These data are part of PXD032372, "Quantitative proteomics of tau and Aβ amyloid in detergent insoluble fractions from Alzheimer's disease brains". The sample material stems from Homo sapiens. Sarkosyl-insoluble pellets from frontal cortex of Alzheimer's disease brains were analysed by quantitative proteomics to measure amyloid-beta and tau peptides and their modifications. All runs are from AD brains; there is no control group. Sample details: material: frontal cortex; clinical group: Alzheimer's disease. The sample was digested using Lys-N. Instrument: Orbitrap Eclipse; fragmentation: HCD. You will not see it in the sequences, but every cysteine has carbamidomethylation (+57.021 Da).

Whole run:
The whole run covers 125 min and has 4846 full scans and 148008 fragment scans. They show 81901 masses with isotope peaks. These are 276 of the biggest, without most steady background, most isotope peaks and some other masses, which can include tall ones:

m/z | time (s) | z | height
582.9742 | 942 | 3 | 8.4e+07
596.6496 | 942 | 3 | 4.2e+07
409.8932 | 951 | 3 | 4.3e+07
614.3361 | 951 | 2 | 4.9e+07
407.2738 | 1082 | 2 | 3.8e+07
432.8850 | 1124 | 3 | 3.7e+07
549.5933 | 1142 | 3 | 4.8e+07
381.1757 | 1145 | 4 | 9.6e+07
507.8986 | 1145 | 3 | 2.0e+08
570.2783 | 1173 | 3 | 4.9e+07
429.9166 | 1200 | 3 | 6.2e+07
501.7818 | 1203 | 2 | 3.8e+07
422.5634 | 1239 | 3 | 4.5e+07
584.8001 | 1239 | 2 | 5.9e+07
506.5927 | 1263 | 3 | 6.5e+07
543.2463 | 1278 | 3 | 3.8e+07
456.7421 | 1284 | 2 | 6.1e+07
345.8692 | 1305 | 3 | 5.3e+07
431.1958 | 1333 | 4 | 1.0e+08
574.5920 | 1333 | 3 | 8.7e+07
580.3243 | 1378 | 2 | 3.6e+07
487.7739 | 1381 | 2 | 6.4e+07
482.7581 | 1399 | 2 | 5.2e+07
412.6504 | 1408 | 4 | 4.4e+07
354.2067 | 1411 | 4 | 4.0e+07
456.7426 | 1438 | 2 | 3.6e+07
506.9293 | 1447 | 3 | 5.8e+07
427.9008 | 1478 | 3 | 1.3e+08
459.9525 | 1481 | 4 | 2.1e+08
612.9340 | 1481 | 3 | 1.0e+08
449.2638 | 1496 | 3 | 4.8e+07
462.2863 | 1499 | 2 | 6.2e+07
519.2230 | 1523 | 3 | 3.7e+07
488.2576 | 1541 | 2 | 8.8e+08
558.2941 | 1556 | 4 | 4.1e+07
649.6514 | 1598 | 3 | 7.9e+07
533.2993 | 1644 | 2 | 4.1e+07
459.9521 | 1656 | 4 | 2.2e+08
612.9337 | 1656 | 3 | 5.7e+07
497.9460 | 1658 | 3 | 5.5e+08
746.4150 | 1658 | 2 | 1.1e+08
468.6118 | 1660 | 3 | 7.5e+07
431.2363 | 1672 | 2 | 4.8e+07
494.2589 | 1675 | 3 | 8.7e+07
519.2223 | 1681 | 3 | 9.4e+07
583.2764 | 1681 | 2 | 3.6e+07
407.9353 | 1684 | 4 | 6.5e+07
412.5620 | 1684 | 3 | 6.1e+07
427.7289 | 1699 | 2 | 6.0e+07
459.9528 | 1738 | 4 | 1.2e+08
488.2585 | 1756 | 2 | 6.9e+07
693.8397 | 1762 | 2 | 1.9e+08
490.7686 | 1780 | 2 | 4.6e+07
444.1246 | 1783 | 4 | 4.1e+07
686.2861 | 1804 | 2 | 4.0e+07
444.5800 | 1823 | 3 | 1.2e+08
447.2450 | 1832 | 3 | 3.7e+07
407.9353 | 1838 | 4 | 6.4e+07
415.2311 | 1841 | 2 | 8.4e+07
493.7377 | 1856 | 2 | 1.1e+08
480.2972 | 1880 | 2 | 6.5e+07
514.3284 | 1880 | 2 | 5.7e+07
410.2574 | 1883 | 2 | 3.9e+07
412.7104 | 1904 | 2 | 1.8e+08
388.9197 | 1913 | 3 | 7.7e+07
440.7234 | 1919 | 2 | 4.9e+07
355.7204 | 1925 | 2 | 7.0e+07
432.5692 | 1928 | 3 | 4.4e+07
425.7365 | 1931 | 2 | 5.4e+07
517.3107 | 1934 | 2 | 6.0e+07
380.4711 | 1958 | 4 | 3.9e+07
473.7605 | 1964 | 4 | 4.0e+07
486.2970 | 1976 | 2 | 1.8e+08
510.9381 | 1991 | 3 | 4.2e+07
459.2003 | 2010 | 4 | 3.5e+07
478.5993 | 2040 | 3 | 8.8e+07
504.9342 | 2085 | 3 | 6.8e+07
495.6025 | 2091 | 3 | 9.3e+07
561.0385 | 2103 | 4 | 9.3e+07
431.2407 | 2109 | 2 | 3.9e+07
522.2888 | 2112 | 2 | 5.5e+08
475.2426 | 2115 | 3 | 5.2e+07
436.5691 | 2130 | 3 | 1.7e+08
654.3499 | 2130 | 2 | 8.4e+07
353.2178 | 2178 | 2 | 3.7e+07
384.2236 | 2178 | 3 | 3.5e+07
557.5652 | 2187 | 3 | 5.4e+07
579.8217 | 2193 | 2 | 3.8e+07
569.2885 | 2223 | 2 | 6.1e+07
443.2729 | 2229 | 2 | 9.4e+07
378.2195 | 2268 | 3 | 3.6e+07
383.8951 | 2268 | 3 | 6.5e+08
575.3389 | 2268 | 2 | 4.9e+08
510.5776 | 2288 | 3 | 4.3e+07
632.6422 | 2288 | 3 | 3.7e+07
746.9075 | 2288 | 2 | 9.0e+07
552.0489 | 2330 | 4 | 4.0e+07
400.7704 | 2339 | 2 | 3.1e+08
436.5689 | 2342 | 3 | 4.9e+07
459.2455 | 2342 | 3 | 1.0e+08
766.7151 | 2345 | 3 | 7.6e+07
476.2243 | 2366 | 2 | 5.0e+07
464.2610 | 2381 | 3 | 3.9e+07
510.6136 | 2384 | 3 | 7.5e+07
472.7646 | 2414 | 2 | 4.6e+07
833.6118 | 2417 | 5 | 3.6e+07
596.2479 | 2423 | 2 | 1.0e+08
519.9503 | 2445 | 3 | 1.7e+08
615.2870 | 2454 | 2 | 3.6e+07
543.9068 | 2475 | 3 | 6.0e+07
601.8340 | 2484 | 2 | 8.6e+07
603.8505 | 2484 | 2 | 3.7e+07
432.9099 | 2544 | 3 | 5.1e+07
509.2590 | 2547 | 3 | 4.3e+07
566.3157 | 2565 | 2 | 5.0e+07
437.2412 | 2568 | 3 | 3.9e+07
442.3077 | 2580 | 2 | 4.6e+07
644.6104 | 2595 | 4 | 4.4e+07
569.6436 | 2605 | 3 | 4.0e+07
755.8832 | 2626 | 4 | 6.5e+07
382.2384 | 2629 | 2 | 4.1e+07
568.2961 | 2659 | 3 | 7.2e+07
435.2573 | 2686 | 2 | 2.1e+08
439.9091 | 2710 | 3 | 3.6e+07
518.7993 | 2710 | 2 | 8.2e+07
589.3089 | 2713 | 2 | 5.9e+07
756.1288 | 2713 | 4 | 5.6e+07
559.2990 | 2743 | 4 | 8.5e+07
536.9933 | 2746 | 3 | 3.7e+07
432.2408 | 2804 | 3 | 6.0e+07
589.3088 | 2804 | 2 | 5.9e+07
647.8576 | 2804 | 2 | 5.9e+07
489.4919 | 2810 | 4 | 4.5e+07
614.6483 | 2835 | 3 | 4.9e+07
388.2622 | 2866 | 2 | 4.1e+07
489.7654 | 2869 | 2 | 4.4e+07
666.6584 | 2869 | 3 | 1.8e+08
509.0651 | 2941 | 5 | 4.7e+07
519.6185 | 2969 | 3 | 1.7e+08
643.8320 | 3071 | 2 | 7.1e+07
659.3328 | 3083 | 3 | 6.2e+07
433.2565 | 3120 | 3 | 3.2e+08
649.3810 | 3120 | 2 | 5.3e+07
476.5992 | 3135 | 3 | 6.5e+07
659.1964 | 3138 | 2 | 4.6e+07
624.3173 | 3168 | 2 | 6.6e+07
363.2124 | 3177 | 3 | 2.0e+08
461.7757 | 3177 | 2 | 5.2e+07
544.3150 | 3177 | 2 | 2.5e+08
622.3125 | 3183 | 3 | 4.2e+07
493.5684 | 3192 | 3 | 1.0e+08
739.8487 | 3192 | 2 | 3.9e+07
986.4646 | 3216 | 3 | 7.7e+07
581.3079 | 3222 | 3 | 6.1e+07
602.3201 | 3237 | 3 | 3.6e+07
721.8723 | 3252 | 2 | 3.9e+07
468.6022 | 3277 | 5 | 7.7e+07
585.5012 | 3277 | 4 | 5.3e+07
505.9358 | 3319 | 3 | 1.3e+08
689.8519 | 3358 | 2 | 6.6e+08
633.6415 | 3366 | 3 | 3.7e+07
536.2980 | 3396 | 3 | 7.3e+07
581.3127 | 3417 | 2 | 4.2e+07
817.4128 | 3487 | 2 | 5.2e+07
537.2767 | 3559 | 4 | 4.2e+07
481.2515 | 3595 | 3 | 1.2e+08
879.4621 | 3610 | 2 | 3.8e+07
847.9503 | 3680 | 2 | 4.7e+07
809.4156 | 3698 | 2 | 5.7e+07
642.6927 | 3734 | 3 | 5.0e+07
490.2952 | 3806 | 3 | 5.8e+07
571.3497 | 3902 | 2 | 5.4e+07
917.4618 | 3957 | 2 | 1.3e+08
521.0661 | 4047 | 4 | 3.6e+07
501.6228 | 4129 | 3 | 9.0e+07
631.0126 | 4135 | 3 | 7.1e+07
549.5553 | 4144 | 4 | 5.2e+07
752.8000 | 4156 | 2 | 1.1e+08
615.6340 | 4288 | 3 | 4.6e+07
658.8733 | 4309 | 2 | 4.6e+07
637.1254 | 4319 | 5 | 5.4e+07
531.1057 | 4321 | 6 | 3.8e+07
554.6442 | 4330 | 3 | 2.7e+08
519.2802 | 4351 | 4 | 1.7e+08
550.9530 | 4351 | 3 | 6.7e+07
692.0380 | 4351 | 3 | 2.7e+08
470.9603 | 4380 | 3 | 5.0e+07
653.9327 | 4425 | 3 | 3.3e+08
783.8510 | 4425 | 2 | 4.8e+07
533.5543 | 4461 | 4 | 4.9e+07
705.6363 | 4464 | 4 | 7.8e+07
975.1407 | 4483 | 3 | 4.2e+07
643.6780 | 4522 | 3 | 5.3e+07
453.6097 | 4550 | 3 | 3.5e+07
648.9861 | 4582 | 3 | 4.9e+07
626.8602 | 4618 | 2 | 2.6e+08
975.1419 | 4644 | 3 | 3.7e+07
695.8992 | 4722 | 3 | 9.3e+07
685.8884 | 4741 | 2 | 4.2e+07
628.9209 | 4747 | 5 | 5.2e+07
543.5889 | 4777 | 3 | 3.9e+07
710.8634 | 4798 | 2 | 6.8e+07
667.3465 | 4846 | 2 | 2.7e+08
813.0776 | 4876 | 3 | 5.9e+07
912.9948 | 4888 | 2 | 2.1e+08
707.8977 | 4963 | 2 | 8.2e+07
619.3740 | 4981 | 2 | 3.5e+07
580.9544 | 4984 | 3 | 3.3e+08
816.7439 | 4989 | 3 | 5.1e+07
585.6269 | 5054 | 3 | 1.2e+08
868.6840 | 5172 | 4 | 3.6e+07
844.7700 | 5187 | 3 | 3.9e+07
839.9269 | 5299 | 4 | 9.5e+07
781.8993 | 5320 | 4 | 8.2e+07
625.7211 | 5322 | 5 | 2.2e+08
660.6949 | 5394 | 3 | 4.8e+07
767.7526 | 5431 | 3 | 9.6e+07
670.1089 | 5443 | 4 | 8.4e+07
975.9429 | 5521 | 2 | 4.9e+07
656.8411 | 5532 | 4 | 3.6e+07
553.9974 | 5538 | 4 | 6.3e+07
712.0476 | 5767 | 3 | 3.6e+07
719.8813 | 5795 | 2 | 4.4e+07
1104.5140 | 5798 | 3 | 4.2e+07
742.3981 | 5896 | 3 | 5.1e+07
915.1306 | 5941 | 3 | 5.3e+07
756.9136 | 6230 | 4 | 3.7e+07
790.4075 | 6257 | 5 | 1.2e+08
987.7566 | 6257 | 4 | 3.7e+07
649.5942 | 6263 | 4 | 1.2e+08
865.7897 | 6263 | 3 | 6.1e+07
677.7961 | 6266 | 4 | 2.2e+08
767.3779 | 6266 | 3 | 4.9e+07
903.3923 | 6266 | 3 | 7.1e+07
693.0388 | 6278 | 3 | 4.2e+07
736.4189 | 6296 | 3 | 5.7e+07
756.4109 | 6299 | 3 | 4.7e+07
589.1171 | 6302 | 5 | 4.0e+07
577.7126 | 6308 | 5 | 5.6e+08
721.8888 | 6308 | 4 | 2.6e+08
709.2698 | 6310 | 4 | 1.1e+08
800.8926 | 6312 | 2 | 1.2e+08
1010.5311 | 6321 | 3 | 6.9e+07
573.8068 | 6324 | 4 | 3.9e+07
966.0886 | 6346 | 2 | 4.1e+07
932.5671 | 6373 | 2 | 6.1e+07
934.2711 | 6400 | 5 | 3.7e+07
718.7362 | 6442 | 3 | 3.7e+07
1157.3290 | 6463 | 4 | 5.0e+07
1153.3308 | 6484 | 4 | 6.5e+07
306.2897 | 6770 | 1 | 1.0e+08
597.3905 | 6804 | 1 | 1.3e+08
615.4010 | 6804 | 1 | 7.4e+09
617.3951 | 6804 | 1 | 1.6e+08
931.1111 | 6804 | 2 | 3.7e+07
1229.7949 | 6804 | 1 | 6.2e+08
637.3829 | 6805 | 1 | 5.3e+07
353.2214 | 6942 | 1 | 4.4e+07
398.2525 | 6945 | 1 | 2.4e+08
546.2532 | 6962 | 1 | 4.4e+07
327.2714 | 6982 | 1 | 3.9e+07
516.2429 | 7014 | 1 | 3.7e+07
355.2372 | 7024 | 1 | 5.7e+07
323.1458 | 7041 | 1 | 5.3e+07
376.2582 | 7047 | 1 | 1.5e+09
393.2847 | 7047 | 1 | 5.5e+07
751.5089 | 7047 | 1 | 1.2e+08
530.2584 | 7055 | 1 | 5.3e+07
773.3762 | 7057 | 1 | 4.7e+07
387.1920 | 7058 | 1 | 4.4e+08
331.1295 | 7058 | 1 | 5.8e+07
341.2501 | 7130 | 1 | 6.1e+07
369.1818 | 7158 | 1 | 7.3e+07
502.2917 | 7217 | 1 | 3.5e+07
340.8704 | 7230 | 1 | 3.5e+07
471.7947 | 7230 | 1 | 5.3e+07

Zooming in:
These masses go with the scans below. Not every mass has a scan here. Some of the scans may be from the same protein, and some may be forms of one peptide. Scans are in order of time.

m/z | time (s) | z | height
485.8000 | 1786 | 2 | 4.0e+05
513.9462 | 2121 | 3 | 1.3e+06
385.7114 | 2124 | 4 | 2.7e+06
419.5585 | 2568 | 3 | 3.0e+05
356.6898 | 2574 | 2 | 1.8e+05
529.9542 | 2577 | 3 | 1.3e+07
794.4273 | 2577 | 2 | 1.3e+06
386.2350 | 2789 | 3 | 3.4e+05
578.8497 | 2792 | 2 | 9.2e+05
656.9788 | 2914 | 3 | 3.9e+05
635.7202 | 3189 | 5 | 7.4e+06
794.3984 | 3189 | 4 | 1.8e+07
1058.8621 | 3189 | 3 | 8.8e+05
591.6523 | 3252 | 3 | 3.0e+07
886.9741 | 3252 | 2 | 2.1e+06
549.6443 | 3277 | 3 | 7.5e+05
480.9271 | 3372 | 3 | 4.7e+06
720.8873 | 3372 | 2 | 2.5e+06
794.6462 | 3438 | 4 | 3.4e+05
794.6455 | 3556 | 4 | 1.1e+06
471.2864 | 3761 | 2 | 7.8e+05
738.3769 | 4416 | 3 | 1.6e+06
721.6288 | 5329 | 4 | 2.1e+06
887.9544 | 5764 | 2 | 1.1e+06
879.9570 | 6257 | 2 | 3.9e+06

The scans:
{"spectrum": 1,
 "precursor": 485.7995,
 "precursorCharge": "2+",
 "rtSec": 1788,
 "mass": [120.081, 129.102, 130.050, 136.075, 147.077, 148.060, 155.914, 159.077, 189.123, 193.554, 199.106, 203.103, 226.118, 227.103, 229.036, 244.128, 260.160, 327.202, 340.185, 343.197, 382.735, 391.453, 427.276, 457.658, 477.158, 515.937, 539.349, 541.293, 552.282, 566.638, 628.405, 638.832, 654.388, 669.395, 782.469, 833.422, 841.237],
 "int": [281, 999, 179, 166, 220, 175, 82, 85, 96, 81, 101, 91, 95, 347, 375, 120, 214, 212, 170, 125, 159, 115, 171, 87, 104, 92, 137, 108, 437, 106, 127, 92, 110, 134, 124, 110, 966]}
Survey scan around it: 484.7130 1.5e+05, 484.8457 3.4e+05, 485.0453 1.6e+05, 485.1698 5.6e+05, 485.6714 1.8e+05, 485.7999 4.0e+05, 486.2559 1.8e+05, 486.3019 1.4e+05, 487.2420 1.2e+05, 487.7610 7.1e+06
Possible peptides: {"KDVPTKLVA": "99%"}
From: Phytanoyl-CoA hydroxylase-interacting protein-like (PHYHIPL, Q96FC7)
Matched peaks:
ion	m/z
y2	189.123
b2-H2O	226.118
b2-NH3	227.103
b2	244.128
b3	343.197
b7-H2O(2+)	382.735
b5	541.293
y6	628.405
b6	669.395
b7	782.469

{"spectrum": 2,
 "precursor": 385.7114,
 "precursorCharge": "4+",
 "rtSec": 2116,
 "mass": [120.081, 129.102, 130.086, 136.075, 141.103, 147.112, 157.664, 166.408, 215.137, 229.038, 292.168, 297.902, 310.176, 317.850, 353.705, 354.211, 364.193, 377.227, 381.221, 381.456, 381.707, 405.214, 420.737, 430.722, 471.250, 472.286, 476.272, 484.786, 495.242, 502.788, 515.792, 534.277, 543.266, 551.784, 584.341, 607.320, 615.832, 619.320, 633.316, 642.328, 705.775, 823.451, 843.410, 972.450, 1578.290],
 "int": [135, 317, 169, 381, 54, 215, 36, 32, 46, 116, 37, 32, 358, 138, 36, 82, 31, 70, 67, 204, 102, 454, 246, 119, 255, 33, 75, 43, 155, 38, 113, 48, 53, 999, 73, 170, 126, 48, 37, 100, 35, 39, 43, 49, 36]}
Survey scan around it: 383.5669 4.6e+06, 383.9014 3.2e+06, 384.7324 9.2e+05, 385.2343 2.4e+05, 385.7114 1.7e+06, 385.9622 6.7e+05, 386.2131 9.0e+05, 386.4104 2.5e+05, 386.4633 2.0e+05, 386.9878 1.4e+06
Possible peptides: no confident match

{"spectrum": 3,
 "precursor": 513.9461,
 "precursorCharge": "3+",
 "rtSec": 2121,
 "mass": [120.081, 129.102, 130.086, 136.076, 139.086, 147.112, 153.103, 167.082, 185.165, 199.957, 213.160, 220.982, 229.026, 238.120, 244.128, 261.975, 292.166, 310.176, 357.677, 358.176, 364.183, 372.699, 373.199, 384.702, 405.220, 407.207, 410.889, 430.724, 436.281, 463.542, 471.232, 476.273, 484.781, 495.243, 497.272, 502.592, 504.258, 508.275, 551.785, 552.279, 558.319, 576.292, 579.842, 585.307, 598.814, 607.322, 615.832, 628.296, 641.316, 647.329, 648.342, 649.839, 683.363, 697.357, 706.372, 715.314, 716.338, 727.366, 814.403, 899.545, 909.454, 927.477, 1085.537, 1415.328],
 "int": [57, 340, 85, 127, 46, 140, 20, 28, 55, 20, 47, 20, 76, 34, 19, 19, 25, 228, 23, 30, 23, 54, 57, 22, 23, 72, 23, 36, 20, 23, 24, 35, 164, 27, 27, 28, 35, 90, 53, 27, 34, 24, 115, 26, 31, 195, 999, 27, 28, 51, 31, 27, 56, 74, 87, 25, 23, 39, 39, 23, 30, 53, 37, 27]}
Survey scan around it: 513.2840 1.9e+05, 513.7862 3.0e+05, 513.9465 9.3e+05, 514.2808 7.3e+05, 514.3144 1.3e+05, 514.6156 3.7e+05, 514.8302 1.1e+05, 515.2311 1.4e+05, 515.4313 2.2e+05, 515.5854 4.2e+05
Possible peptides: {"KLEGRRLDFDYK": "99%"}
From: Endophilin-A1 (SH3GL2, Q99962) (or a close relative)
Matched peaks:
ion	m/z
Imm-F	120.081
y1-H2O	129.102
y1-NH3	130.086
Imm-Y	136.076
y1	147.112
y2-H2O	292.166
y2	310.176
b8-NH3(2+)	476.273
b8(2+)	484.781
precursor-NH3(3+)	508.275
b9(2+)	558.319
y9(2+)	585.307
b10-NH3(2+)	607.322
b10(2+)	615.832
y10-NH3(2+)	641.316
b11(2+)	697.357
y11(2+)	706.372

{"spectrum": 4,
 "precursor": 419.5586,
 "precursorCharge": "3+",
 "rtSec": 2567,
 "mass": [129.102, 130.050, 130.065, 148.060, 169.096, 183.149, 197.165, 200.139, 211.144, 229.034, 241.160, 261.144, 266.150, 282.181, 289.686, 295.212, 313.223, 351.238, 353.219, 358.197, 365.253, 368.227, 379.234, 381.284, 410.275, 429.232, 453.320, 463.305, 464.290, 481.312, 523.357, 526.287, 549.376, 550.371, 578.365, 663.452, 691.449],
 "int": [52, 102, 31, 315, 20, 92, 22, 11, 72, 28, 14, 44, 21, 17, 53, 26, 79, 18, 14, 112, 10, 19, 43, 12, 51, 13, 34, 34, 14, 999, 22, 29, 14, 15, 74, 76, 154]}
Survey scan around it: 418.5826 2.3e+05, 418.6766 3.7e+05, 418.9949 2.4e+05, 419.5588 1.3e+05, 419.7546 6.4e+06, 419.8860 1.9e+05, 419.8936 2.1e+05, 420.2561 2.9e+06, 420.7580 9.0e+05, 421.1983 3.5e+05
Possible peptides: {"KALPIQSFSHE": "90%", "ALPLKQANCLE": "10%"}
From: Leucine-rich repeat and guanylate kinase domain-containing protein (LRGUK, Q96M69)
Matched peaks for the first candidate:
ion	m/z
y1-H2O	130.050
y1	148.060
b2	200.139
int ALP	282.181
b3-H2O	295.212
b3	313.223
b4	410.275
b5	523.357

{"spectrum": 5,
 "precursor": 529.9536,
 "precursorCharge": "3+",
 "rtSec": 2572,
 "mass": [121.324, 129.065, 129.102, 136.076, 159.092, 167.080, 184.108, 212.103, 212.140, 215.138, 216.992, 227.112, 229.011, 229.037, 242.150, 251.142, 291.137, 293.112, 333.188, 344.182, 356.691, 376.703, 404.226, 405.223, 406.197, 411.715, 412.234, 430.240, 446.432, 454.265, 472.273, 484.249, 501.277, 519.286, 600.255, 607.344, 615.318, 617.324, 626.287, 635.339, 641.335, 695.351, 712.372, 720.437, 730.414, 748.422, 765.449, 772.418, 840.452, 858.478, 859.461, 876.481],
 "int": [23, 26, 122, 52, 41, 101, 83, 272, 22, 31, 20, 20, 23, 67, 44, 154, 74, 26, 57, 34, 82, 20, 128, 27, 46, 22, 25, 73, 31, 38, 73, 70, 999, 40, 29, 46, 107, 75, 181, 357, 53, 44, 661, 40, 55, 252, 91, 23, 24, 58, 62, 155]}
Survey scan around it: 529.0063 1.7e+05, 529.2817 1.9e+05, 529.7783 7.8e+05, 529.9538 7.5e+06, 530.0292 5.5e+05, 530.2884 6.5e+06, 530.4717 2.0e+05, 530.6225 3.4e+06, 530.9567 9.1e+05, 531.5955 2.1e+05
Possible peptides: {"KTIEYLQPNPASRA": "99%"}
From: Endophilin-A1 (SH3GL2, Q99962)
Matched peaks:
ion	m/z
Imm-Y	136.076
int PN-CO	184.108
int PN	212.103
b2-H2O	212.140
int TI	215.138
int LQ	242.150
y5(2+)	251.142
int EY	293.112
y3	333.188
int TIE	344.182
y7(2+)	356.691
y4	404.226
int IEY	406.197
y8-H2O(2+)	411.715
b4-H2O	454.265
b4	472.273
y5-NH3	484.249
y5	501.277
a5	607.344
y6	615.318
b5-H2O	617.324
b5	635.339
y7-NH3	695.351
y7	712.372
b6-H2O	730.414
b6	748.422
b7-H2O	858.478
b7-NH3	859.461
b7	876.481

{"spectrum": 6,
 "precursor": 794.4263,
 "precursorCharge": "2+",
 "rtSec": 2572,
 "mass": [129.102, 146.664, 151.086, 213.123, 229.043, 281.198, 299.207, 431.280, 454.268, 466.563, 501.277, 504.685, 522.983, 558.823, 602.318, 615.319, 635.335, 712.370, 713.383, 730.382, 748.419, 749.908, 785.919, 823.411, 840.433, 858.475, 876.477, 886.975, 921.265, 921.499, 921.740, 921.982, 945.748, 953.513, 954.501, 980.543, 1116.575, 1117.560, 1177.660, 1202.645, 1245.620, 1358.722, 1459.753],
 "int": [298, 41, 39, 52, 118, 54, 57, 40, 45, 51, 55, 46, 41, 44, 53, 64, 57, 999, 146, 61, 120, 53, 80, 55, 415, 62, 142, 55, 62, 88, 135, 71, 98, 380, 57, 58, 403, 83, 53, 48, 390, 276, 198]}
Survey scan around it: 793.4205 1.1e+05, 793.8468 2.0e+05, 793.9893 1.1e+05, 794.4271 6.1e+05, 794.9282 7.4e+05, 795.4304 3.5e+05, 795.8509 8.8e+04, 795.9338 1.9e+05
The same neutral mass as scan 5, at another charge and at about the same time. Shared peaks include that scan's b5, b6, b7, y5, y6 and y7.
Possible peptides: {"KTIEYLQPNPASRA": "99%"}
From: Endophilin-A1 (SH3GL2, Q99962)
Matched peaks:
ion	m/z
b2-NH3	213.123
b4-H2O	454.268
y5	501.277
y6	615.319
b5	635.335
y7	712.370
y13(2+)	730.382
b6	748.419
b13(2+)	749.908
precursor-NH3(2+)	785.919
y8-NH3	823.411
y8	840.433
b7-H2O	858.475
b7	876.477
y9	953.513
y10	1116.575
y11	1245.620
y12	1358.722
y13	1459.753

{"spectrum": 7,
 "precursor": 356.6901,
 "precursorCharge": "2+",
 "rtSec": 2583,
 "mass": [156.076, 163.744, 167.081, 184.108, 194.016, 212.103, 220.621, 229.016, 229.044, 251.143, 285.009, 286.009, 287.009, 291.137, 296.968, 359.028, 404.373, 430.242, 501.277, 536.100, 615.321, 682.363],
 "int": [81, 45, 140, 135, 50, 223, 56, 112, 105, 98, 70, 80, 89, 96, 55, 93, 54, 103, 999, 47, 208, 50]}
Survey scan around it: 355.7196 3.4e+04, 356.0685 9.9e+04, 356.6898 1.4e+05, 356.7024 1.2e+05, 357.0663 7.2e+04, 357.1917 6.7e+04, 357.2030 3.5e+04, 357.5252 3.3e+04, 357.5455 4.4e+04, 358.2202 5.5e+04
Possible peptides: {"PNPASRA": "45%"}
From: Endophilin-A1 (SH3GL2, Q99962) (or a close relative), if the peptide is right
Matched peaks:
ion	m/z
a2	184.108
b2	212.103
y5(2+)	251.143
y5	501.277
y6	615.321

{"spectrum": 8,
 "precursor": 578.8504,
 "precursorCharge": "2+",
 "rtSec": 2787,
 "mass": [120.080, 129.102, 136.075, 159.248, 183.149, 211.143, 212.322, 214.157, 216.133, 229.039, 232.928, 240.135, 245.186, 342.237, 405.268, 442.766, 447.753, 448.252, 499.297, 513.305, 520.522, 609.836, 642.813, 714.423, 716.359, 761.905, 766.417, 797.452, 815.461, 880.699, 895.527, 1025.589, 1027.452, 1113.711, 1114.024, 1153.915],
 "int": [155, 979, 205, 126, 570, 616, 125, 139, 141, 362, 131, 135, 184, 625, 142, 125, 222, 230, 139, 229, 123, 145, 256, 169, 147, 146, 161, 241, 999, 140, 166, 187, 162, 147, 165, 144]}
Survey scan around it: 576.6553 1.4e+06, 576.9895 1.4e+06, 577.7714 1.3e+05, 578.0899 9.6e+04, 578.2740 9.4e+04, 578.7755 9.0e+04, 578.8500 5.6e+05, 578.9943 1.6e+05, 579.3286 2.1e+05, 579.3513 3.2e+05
Possible peptides: {"KSKEQLTPLI": "95%"}
From: Apolipoprotein A-II (APOA2, P02652)
Matched peaks:
ion	m/z
b2	216.133
y2	245.186
y3	342.237
b8-H2O(2+)	447.753
b8-NH3(2+)	448.252
b9(2+)	513.305
b6	714.423
b7-H2O	797.452
b7	815.461
b9	1025.589

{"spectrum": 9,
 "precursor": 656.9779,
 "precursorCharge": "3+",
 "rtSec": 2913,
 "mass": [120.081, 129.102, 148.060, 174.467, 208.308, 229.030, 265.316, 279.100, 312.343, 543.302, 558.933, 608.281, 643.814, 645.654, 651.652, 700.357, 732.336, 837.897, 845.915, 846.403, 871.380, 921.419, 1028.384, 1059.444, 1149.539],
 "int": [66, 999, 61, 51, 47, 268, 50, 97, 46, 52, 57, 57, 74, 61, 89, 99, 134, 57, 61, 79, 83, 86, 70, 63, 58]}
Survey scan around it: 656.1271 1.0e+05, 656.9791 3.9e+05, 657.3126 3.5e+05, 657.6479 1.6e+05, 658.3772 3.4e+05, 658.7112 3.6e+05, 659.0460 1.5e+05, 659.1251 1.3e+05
Possible peptides: {"KVGGAEGTKLDDDFKEME": "90%"}
From: Endophilin-A1 (SH3GL2, Q99962) (or a close relative)
Matched peaks:
ion	m/z
Imm-F	120.081
y1	148.060
y2	279.100
b13(2+)	643.814
b8	700.357
b16(2+)	845.915
y16(2+)	871.380
y8	1028.384

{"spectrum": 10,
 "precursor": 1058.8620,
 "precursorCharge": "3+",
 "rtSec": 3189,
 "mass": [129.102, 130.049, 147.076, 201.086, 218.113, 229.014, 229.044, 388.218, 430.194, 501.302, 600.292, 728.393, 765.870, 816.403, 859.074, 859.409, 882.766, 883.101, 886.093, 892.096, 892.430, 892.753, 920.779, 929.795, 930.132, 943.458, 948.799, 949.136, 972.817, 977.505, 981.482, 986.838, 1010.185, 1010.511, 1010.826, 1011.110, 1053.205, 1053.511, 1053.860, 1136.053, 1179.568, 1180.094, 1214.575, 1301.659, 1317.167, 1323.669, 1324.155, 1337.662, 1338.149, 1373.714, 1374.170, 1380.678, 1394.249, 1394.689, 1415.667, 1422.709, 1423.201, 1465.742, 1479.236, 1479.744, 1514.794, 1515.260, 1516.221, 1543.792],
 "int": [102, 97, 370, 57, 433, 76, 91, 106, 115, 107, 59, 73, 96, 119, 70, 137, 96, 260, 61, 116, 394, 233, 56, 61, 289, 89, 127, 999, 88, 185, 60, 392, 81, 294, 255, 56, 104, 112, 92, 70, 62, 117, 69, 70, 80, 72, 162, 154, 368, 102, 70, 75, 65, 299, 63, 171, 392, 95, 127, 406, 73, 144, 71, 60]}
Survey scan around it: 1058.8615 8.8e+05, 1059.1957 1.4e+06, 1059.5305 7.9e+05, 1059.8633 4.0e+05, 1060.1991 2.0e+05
Possible peptides: {"KADDLGKGGNEESTKTGNAGSRLACGVIGIAQ": "90%"}
From: Superoxide dismutase [Cu-Zn] (SOD1, P00441)
Matched peaks:
ion	m/z
y1-NH3	130.049
y1	147.076
y2-NH3	201.086
y2	218.113
y4	388.218
b4	430.194
y5	501.302
b6	600.292
b7	728.393
b15(2+)	765.870
b16(2+)	816.403
b24(2+)	1179.568
b12	1214.575
b27(2+)	1337.662
b29(2+)	1422.709
b29(2+) M+1	1423.201
b30(2+)	1479.236
b30(2+) M+1	1479.744
y16	1543.792

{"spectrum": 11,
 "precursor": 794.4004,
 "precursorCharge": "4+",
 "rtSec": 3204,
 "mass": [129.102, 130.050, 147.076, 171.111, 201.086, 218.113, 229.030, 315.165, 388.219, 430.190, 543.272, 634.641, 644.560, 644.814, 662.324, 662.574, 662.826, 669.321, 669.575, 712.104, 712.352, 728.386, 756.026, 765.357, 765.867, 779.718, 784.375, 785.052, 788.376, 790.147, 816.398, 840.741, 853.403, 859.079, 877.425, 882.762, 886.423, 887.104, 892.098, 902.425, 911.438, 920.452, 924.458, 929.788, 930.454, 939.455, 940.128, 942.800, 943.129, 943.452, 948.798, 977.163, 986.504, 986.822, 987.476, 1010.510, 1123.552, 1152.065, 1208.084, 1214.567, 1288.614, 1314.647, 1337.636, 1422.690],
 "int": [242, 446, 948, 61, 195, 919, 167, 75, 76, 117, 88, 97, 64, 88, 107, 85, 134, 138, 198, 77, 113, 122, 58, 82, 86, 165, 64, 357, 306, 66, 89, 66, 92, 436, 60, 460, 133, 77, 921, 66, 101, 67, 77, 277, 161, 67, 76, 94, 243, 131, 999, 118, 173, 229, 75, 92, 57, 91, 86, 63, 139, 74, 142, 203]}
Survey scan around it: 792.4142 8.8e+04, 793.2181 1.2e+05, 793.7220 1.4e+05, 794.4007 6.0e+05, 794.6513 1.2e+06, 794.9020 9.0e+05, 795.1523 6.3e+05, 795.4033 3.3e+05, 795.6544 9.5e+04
Same neutral mass as scan 10, in a different charge state and at about the same time. Shared peaks include that scan's b12, b15(2+), b16(2+), b27(2+), b29(2+), y1, y2 and y4.
Possible peptides: {"KADDLGKGGNEESTKTGNAGSRLACGVIGIAQ": "90%"}
From: Superoxide dismutase [Cu-Zn] (SOD1, P00441)
Matched peaks:
ion	m/z
y1-NH3	130.050
y1	147.076
int LG	171.111
y2-NH3	201.086
y2	218.113
b3	315.165
y4	388.219
b4	430.190
b5	543.272
b7	728.386
b15(2+)	765.867
precursor-NH3(4+)	790.147
b16(2+)	816.398
b26(3+)	859.079
b27(3+)	892.098
b28(3+)	929.788
b10-NH3	939.455
b29(3+)	948.798
b30(3+)	986.504
b12	1214.567
b27(2+)	1337.636
b29(2+)	1422.690

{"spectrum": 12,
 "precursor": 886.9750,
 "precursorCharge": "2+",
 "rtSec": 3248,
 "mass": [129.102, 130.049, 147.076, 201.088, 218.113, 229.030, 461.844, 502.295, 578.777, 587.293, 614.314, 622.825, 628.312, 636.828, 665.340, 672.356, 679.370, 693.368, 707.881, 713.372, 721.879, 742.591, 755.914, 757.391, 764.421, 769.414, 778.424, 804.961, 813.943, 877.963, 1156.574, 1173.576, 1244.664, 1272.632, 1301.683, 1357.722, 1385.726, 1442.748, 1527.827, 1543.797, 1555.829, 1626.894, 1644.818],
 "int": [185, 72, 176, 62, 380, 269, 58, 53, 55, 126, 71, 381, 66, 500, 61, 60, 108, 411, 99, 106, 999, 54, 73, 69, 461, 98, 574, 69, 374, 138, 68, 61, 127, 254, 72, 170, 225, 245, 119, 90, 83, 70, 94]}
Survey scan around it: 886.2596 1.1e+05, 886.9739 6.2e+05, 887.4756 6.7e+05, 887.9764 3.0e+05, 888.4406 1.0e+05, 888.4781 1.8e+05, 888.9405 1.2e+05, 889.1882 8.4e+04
Relative to scan 10, this peptide measures about 1401.63 Da lighter. Shared peaks include scan 10's y1, y2 and y16. Moved by the same mass, divided by the ion's charge: scan 10's b29(2+) to 721.879 (b15(2+) here), b30(2+) to 778.424 (b16(2+) here).
Possible peptides: {"KTGNAGSRLACGVIGIAQ": "99%"}
From: Superoxide dismutase [Cu-Zn] (SOD1, P00441)
Matched peaks:
ion	m/z
y1-NH3	130.049
y1	147.076
y2-NH3	201.088
y2	218.113
b12-NH3(2+)	578.777
b12(2+)	587.293
b13-NH3(2+)	628.312
b13(2+)	636.828
b14(2+)	693.368
b15-NH3(2+)	713.372
b15(2+)	721.879
b16-H2O(2+)	769.414
b16(2+)	778.424
b17(2+)	813.943
precursor-H2O(2+)	877.963
b12	1173.576
y12	1244.664
b13	1272.632
y13	1301.683
b14	1385.726
b15	1442.748
y16	1543.797
b16	1555.829
b17	1626.894

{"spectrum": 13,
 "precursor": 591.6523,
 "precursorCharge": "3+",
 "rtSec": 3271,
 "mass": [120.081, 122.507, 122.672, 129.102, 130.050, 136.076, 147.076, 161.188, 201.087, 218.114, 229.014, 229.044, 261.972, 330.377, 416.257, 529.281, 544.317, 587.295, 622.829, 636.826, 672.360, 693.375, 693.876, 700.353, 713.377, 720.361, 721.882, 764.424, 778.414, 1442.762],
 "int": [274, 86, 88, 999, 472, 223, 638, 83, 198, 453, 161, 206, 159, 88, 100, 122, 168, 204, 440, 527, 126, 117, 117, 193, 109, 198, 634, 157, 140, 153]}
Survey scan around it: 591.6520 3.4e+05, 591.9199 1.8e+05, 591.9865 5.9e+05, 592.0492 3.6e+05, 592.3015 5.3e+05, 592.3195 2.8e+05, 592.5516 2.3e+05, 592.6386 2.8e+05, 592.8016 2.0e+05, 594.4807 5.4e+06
The same neutral mass as scan 12, at another charge and at about the same time. Shared peaks include scan 12's b12(2+), b13(2+), b14(2+), b15, b15(2+), b16(2+), y1 and y2.
Possible peptides: {"KTGNAGSRLACGVIGIAQ": "90%"}
From: Superoxide dismutase [Cu-Zn] (SOD1, P00441)
Matched peaks:
ion	m/z
y1-NH3	130.050
y1	147.076
y2-NH3	201.087
y2	218.114
b6	529.281
b12(2+)	587.295
b13(2+)	636.826
b14(2+)	693.375
b14(2+) M+1	693.876
b15-NH3(2+)	713.377
b15(2+)	721.882
b16(2+)	778.414
b15	1442.762

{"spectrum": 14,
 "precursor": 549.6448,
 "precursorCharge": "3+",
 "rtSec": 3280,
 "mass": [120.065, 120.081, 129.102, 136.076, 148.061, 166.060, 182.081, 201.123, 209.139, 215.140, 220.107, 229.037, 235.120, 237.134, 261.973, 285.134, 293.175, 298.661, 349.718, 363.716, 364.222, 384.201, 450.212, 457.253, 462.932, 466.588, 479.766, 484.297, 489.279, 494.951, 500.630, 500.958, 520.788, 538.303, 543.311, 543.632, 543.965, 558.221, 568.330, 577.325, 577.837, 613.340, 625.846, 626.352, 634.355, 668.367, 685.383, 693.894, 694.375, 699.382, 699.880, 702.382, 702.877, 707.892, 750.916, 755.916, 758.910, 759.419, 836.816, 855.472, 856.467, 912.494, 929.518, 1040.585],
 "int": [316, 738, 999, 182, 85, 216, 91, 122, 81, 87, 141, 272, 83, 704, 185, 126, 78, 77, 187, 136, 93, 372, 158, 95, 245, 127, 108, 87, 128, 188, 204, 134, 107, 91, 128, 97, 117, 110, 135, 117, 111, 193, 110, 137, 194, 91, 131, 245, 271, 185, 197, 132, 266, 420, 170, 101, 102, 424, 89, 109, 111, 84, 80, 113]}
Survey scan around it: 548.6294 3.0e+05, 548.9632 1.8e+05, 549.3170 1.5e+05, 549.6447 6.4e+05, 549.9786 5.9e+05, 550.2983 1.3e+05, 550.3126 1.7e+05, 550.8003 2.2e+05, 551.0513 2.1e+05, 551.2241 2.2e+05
Possible peptides: {"KRAQELEGKLNFLT": "99%"}
From: Apolipoprotein L2 (APOL2, Q9BQE5)
Matched peaks:
ion	m/z
y1	120.065
Imm-F	120.081
y2-H2O	215.140
b5-NH3(2+)	298.661
b6(2+)	363.716
b4	484.297
b9(2+)	520.788
precursor-H2O(3+)	543.632
precursor-NH3(3+)	543.965
b10-H2O(2+)	568.330
b5	613.340
b11-NH3(2+)	625.846
b11-NH3(2+) M+1	626.352
b11(2+)	634.355
b12-NH3(2+)	699.382
b12-NH3(2+) M+1	699.880
b12(2+)	707.892
y13-H2O(2+)	750.916
b13-NH3(2+)	755.916
b7	855.472
b8	912.494
b9	1040.585

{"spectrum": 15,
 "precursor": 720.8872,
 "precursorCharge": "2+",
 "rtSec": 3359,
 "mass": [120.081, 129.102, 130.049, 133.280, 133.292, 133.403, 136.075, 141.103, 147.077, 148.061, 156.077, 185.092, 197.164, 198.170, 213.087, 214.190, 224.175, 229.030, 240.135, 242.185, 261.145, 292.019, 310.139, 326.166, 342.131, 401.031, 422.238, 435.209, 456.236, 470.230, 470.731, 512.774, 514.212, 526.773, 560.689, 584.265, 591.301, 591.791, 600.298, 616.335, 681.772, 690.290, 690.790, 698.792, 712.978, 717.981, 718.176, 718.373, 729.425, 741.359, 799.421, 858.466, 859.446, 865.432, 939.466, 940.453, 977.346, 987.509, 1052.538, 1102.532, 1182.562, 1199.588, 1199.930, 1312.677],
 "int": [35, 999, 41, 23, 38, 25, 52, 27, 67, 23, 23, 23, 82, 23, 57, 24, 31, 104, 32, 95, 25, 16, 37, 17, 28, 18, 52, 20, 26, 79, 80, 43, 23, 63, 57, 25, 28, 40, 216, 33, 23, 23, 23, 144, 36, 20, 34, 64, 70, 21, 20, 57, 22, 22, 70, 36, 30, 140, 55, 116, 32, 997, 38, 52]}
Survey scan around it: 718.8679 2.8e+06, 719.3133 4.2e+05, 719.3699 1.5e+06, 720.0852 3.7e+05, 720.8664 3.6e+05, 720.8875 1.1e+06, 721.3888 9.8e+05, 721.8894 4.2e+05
Possible peptides: {"KIPDEELRQALE": "99%"}
From: Endophilin-A1 (SH3GL2, Q99962) (or a close relative)
Matched peaks:
ion	m/z
y1-H2O	130.049
y1	148.061
int PD-CO	185.092
int PD	213.087
a2	214.190
b2-H2O	224.175
b2	242.185
y2	261.145
int PDE	342.131
y10-H2O(2+)	591.301
y10-NH3(2+)	591.791
y10(2+)	600.298
y5	616.335
y6	729.425
y7	858.466
y8	987.509
y9	1102.532
y10-NH3	1182.562
y10	1199.588
y11	1312.677

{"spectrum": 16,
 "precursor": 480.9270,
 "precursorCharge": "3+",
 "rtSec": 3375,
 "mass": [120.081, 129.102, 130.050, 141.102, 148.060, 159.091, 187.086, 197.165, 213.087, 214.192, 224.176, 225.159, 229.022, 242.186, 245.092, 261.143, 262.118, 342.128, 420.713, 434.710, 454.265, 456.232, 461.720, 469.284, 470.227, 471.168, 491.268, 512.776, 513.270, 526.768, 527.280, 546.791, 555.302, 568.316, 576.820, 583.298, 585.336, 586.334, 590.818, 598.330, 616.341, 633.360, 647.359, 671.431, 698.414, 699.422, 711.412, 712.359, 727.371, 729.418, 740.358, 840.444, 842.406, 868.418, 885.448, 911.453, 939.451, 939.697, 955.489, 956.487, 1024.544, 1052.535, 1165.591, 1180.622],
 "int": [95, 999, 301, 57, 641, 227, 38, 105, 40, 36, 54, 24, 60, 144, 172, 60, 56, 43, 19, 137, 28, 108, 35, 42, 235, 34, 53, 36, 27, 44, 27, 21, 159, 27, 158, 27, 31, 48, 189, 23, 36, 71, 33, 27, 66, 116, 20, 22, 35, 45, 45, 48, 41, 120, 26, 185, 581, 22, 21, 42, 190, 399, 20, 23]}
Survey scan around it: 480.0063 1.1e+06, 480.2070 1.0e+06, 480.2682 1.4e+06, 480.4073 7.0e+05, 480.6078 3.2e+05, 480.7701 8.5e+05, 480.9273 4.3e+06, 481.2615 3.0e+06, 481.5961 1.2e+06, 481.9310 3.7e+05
The same neutral mass as scan 15, in a different charge state and at about the same time. The peaks in common include that scan's b2, y1, y2, y5 and y6.
Possible peptides: {"KIPDEELRQALE": "99%"}
From: Endophilin-A1 (SH3GL2, Q99962) (or a close relative)
Matched peaks:
ion	m/z
y1-H2O	130.050
y1	148.060
a2	214.192
b2-H2O	224.176
b2-NH3	225.159
b2	242.186
y2	261.143
int PDE	342.128
b4	454.265
int LRQA	469.284
int PDEE	471.168
b8(2+)	491.268
b9-NH3(2+)	546.791
b9(2+)	555.302
b5	583.298
b10(2+)	590.818
y5-H2O	598.330
y5	616.341
b11(2+)	647.359
y6-H2O	711.412
b6	712.359
y6	729.418
int PDEELR	740.358
y7-H2O	840.444
b10	1180.622

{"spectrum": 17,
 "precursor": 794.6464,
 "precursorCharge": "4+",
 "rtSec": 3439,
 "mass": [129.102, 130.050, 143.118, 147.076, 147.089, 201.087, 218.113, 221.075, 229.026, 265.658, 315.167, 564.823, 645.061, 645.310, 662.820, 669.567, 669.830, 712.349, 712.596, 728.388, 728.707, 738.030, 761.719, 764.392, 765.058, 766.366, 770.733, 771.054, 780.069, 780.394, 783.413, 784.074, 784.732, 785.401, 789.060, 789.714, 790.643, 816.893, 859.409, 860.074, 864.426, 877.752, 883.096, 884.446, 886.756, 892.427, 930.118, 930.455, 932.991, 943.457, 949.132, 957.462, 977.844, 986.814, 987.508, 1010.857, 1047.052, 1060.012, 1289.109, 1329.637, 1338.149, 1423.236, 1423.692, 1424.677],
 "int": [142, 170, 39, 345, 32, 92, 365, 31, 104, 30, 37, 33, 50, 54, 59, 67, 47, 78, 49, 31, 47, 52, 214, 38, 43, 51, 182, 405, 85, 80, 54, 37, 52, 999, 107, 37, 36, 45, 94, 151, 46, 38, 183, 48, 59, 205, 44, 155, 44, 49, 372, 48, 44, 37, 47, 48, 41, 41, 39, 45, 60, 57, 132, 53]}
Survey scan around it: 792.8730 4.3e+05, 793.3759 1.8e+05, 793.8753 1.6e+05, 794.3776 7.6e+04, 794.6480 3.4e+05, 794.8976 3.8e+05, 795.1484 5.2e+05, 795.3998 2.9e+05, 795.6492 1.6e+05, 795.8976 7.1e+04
Compared with scan 11, the neutral mass is about 0.98 Da heavier. Shared peaks include scan 11's b3, b7, y1 and y2. Moved by the same mass, divided by the ion's charge: scan 11's b15(2+) to 766.366, b16(2+) to 816.893, b26(3+) to 859.409, b27(2+) to 1338.149, b27(3+) to 892.427.
Possible peptides: {"KADDLGKGGN(deam)EESTKTGNAGSRLACGVIGIAQ": "85%"}
From: Superoxide dismutase [Cu-Zn] (SOD1, P00441)
Matched peaks:
ion	m/z
y1-NH3	130.050
y1	147.076
y2-NH3	201.087
y2	218.113
b3	315.167
b7	728.388
b15(2+)	766.366
b8	785.401
b16(2+)	816.893
b26(3+)	859.409
b27(3+)	892.427
b28(3+)	930.118
b29(3+)	949.132
b10	957.462
b30(3+)	986.814
b27-NH3(2+)	1329.637
b27(2+)	1338.149

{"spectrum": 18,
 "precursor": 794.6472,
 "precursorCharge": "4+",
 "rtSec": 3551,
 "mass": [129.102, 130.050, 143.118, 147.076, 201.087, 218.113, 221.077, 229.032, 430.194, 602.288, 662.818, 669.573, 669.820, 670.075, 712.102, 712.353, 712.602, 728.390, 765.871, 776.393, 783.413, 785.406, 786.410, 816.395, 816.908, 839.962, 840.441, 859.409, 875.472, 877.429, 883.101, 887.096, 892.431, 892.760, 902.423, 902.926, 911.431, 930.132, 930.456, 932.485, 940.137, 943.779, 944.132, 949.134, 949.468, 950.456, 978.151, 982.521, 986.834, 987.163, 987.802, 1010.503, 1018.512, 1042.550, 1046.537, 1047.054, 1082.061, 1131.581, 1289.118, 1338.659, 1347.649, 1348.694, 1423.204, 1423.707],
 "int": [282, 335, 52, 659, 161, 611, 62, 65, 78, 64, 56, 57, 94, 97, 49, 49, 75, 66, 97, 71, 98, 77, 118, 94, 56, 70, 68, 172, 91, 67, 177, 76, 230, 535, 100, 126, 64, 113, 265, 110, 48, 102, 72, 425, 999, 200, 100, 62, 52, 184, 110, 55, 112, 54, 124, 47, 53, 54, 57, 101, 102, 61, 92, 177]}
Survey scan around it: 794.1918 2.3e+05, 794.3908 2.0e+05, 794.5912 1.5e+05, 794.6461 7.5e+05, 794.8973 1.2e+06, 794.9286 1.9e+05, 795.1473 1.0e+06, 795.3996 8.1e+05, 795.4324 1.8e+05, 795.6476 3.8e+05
Same precursor as scan 17, but 2 min later. A modification may sit on another residue here, which would move the fragments between the two sites. The peaks in common include that scan's b8, b26(3+), b27(3+), b28(3+), b29(3+), b30(3+), y1 and y2.
Possible peptides: {"KADDLGKGGNEESTKTGN(deam)AGSRLACGVIGIAQ": "75%", "KADDLGKGGN(deam)EESTKTGNAGSRLACGVIGIAQ": "5%"}
From: Superoxide dismutase [Cu-Zn] (SOD1, P00441)
Matched peaks for the first candidate:
ion	m/z
y1-NH3	130.050
y1	147.076
y2-NH3	201.087
y2	218.113
b4	430.194
b7	728.390
b15(2+)	765.871
b8	785.406
b16(2+)	816.395
b26(3+)	859.409
b27(3+)	892.431
b27(3+) M+1	892.760
b18(2+)	902.423
b18(2+) M+1	902.926
b28(3+)	930.132
b29(3+)	949.134
b29(3+) M+1	949.468
b30(3+)	986.834
b31(3+)	1010.503
b29(2+)	1423.204
b29(2+) M+1	1423.707

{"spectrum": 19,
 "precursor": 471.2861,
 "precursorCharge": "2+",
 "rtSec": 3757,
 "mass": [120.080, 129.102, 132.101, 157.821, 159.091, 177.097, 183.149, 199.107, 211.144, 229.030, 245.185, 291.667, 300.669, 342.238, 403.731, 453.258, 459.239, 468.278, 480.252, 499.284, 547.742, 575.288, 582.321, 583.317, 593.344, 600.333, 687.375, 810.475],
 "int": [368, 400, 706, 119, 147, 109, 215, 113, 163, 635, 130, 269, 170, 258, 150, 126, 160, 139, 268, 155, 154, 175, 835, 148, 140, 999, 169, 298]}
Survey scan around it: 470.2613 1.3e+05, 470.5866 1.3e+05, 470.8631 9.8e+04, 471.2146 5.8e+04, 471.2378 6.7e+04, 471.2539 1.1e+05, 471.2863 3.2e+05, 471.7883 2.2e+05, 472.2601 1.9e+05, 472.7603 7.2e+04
Relative to scan 8, this peptide measures about 215.13 Da lighter. Recurring here: that scan's y2 and y3. Moved by the same mass: that scan's b6 to 499.284 (b4 here), b7 to 600.333 (b5 here), b9 to 810.475 (b7 here).
Possible peptides: {"KEQLTPLI": "95%"}
From: Apolipoprotein A-II (APOA2, P02652)
Matched peaks:
ion	m/z
y1	132.101
int PL-CO	183.149
int TP	199.107
int PL	211.144
y2	245.185
b5-H2O(2+)	291.667
b5(2+)	300.669
y3	342.238
b4	499.284
b5-H2O	582.321
b5	600.333
b7	810.475

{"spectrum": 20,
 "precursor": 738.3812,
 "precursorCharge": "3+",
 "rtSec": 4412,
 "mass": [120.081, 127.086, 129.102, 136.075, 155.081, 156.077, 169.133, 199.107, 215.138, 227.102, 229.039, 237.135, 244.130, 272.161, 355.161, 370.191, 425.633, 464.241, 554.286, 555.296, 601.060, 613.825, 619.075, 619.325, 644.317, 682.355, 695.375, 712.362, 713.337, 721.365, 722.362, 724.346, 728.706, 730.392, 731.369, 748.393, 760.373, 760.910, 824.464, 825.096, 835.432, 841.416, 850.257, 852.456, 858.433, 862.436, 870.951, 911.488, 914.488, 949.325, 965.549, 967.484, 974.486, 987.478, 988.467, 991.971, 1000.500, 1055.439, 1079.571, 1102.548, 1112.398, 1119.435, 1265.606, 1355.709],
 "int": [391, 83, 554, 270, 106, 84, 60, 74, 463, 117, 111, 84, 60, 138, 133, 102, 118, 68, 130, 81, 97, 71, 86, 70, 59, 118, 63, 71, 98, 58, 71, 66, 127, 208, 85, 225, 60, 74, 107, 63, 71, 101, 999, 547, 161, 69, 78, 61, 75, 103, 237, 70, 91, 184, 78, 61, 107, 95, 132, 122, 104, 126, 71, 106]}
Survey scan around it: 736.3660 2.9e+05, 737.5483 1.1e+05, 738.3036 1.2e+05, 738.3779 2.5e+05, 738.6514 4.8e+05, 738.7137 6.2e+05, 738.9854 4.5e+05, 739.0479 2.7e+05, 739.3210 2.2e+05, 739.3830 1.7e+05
Possible peptides: {"KGDGPVQGIINFEQKESNGPV": "90%"}
From: Superoxide dismutase [Cu-Zn] (SOD1, P00441)
Matched peaks:
ion	m/z
Imm-F	120.081
y2	215.138
y3	272.161
b8(2+)	370.191
b6	554.286
b12(2+)	613.825
b7	682.355
y7-H2O	712.362
y7-NH3	713.337
b8-H2O	721.365
a9	824.464
b9-NH3	835.432
y8-NH3	841.416
b9	852.456
y8	858.433
b16-NH3(2+)	862.436
b16(2+)	870.951
b10	965.549
y9	987.478
b11	1079.571
b13	1355.709

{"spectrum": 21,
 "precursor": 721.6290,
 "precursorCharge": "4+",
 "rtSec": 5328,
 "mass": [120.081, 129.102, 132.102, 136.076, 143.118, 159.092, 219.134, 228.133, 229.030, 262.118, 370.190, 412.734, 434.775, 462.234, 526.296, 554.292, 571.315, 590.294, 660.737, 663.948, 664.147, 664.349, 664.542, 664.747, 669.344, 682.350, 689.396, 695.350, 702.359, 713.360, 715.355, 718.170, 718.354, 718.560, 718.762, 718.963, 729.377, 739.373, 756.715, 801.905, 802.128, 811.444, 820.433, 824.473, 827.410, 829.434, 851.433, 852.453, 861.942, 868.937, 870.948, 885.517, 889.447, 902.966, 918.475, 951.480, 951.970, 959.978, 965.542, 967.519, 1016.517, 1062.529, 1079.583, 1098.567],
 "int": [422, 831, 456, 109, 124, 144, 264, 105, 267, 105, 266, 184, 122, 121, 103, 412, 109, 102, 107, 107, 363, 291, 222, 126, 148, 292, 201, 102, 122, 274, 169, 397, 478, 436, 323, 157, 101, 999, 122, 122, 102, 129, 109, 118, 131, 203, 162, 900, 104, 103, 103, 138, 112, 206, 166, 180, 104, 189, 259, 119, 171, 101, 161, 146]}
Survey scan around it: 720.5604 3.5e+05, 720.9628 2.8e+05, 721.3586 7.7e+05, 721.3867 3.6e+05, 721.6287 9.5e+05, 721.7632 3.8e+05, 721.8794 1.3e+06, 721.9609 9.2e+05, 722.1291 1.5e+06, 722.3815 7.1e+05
Relative to scan 20, the neutral mass is about 670.37 Da heavier. Recurring here: scan 20's b6, b7, b8(2+), b9, b10, b11 and b16(2+). Moved by the same mass: that scan's y2 to 885.517 (y8 here).
Possible peptides: {"KGDGPVQGIINFEQKESNGPVKVWGSI": "99%"}
From: Superoxide dismutase [Cu-Zn] (SOD1, P00441)
Matched peaks:
ion	m/z
Imm-F	120.081
y1	132.102
Imm-W	159.092
y2	219.134
int VQ	228.133
int NF	262.118
b8(2+)	370.190
y4	462.234
a6	526.296
b6	554.292
b13-H2O(2+)	669.344
b7	682.350
y6	689.396
b8	739.373
y15(2+)	829.434
b9	852.453
b16-H2O(2+)	861.942
b16(2+)	870.948
y8	885.517
y16(2+)	902.966
y17-NH3(2+)	951.480
y17(2+)	959.978
b10	965.542
b11	1079.583

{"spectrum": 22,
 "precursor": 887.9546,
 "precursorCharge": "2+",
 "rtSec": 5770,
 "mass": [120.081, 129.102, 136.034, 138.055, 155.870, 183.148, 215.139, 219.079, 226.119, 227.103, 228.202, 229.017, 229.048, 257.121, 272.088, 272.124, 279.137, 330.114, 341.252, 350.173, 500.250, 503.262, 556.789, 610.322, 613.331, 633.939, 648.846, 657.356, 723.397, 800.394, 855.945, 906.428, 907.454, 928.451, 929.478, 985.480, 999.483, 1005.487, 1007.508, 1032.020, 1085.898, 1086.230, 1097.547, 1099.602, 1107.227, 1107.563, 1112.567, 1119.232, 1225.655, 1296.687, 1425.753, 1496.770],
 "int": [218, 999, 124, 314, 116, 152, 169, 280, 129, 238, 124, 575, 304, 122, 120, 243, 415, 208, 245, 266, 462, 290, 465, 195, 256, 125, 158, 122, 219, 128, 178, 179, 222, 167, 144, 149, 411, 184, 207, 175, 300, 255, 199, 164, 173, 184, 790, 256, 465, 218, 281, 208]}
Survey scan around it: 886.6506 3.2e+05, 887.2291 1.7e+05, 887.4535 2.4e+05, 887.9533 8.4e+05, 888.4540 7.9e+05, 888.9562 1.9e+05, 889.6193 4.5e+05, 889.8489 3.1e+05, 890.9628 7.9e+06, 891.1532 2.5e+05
Possible peptides: {"KGPGYPQAEALLAEAM(ox)L": "99%"}
From: Endophilin-A1 (SH3GL2, Q99962)
Matched peaks:
ion	m/z
y2-CH4SO	215.139
int AEA	272.124
y2	279.137
y3	350.173
b10(2+)	500.250
b5	503.262
b11(2+)	556.789
int PQAEAL	610.322
b12(2+)	613.331
b13(2+)	648.846
b9	928.451
b10	999.483
b11	1112.567
b12	1225.655
b13	1296.687
b14	1425.753
b15	1496.770

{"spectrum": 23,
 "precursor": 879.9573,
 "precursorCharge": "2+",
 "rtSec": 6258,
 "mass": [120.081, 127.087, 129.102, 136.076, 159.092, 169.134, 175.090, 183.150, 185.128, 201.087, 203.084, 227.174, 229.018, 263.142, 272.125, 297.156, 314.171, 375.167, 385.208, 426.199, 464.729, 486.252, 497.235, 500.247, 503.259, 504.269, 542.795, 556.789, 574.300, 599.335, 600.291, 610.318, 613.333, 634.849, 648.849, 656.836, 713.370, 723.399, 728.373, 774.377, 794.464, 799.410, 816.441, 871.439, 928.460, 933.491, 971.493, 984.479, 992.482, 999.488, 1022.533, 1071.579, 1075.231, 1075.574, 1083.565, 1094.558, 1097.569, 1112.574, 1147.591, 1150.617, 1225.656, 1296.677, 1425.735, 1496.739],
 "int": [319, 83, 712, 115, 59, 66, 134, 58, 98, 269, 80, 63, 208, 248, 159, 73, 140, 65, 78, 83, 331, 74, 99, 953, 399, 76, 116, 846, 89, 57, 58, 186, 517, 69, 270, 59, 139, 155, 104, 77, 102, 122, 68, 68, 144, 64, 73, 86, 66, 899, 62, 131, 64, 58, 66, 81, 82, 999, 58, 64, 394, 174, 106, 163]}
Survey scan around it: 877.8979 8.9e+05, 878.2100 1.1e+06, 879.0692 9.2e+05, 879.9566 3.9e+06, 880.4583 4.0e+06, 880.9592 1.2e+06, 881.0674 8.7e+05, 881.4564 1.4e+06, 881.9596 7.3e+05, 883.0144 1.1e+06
Compared with scan 22, the neutral mass is about 15.99 Da lighter. Shared peaks include that scan's b10, b10(2+), b11, b11(2+), b12, b12(2+), b13(2+) and b14. Shifted by that mass: scan 22's y2 to 263.142.
Possible peptides: {"KGPGYPQAEALLAEAML": "99%"}
From: Endophilin-A1 (SH3GL2, Q99962)
Matched peaks:
ion	m/z
Imm-Y	136.076
int AM-CO	175.090
int AL	185.128
int AE	201.087
int AM	203.084
int LL	227.174
y2	263.142
int AEA	272.125
int PQA	297.156
int EAL	314.171
int GPGY	375.167
int AEAL	385.208
int PQAE	426.199
b9(2+)	464.729
int PQAEA	497.235
b10(2+)	500.247
b5	503.259
b11(2+)	556.789
int PQAEAL	610.318
b12(2+)	613.333
b13(2+)	648.849
b14(2+)	713.370
b7	728.373
b8	799.410
precursor-NH3(2+)	871.439
b9	928.460
a10	971.493
b10	999.488
b11-H2O	1094.558
b11	1112.574
b12	1225.656
b14	1425.735

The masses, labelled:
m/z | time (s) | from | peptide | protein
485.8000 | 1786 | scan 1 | KDVPTKLVA | PHYHIPL
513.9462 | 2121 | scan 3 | KLEGRRLDFDYK | SH3GL2 (or a close relative)
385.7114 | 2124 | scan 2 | unknown | -
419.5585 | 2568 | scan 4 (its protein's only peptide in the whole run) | KALPIQSFSHE | LRGUK (rests on one peptide)
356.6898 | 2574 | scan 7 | PNPASRA (only a guess) | SH3GL2 (or a close relative), if the peptide is right
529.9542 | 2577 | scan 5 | KTIEYLQPNPASRA | SH3GL2
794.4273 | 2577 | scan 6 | KTIEYLQPNPASRA | SH3GL2
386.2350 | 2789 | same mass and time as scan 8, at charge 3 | KSKEQLTPLI | APOA2
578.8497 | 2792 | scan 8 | KSKEQLTPLI | APOA2
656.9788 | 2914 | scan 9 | KVGGAEGTKLDDDFKEME | SH3GL2 (or a close relative)
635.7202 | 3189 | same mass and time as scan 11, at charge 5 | KADDLGKGGNEESTKTGNAGSRLACGVIGIAQ | SOD1
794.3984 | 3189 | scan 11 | KADDLGKGGNEESTKTGNAGSRLACGVIGIAQ | SOD1
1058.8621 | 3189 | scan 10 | KADDLGKGGNEESTKTGNAGSRLACGVIGIAQ | SOD1
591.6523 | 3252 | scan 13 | KTGNAGSRLACGVIGIAQ | SOD1
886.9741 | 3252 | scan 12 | KTGNAGSRLACGVIGIAQ | SOD1
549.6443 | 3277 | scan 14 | KRAQELEGKLNFLT | APOL2
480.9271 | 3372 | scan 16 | KIPDEELRQALE | SH3GL2 (or a close relative)
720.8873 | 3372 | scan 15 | KIPDEELRQALE | SH3GL2 (or a close relative)
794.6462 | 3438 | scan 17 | KADDLGKGGN(deam)EESTKTGNAGSRLACGVIGIAQ | SOD1
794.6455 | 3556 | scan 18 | KADDLGKGGNEESTKTGN(deam)AGSRLACGVIGIAQ (site uncertain) | SOD1
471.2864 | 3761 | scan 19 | KEQLTPLI | APOA2
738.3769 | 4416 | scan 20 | KGDGPVQGIINFEQKESNGPV | SOD1
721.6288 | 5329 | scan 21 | KGDGPVQGIINFEQKESNGPVKVWGSI | SOD1
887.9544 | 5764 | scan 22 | KGPGYPQAEALLAEAM(ox)L | SH3GL2
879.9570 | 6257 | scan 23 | KGPGYPQAEALLAEAML | SH3GL2

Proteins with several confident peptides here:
- Scans 3, 5, 6, 9, 15, 16, 22 and 23: 5 peptides of Endophilin-A1 (SH3GL2, Q99962). These scans cover residues 20-37, 53-66, 82-98, 160-171 and 177-188 of its 352 residues. 3 of the peptides could also come from a close relative. Scan 7 may belong here too.
- Scans 8 and 19: 2 peptides of Apolipoprotein A-II (APOA2, P02652). These scans cover residues 67-76 of its 100 residues.
- Scans 10, 11, 12, 13, 17, 18, 20 and 21: 4 peptides of Superoxide dismutase [Cu-Zn] (SOD1, P00441). These scans cover residues 10-36 and 123-154 of its 154 residues.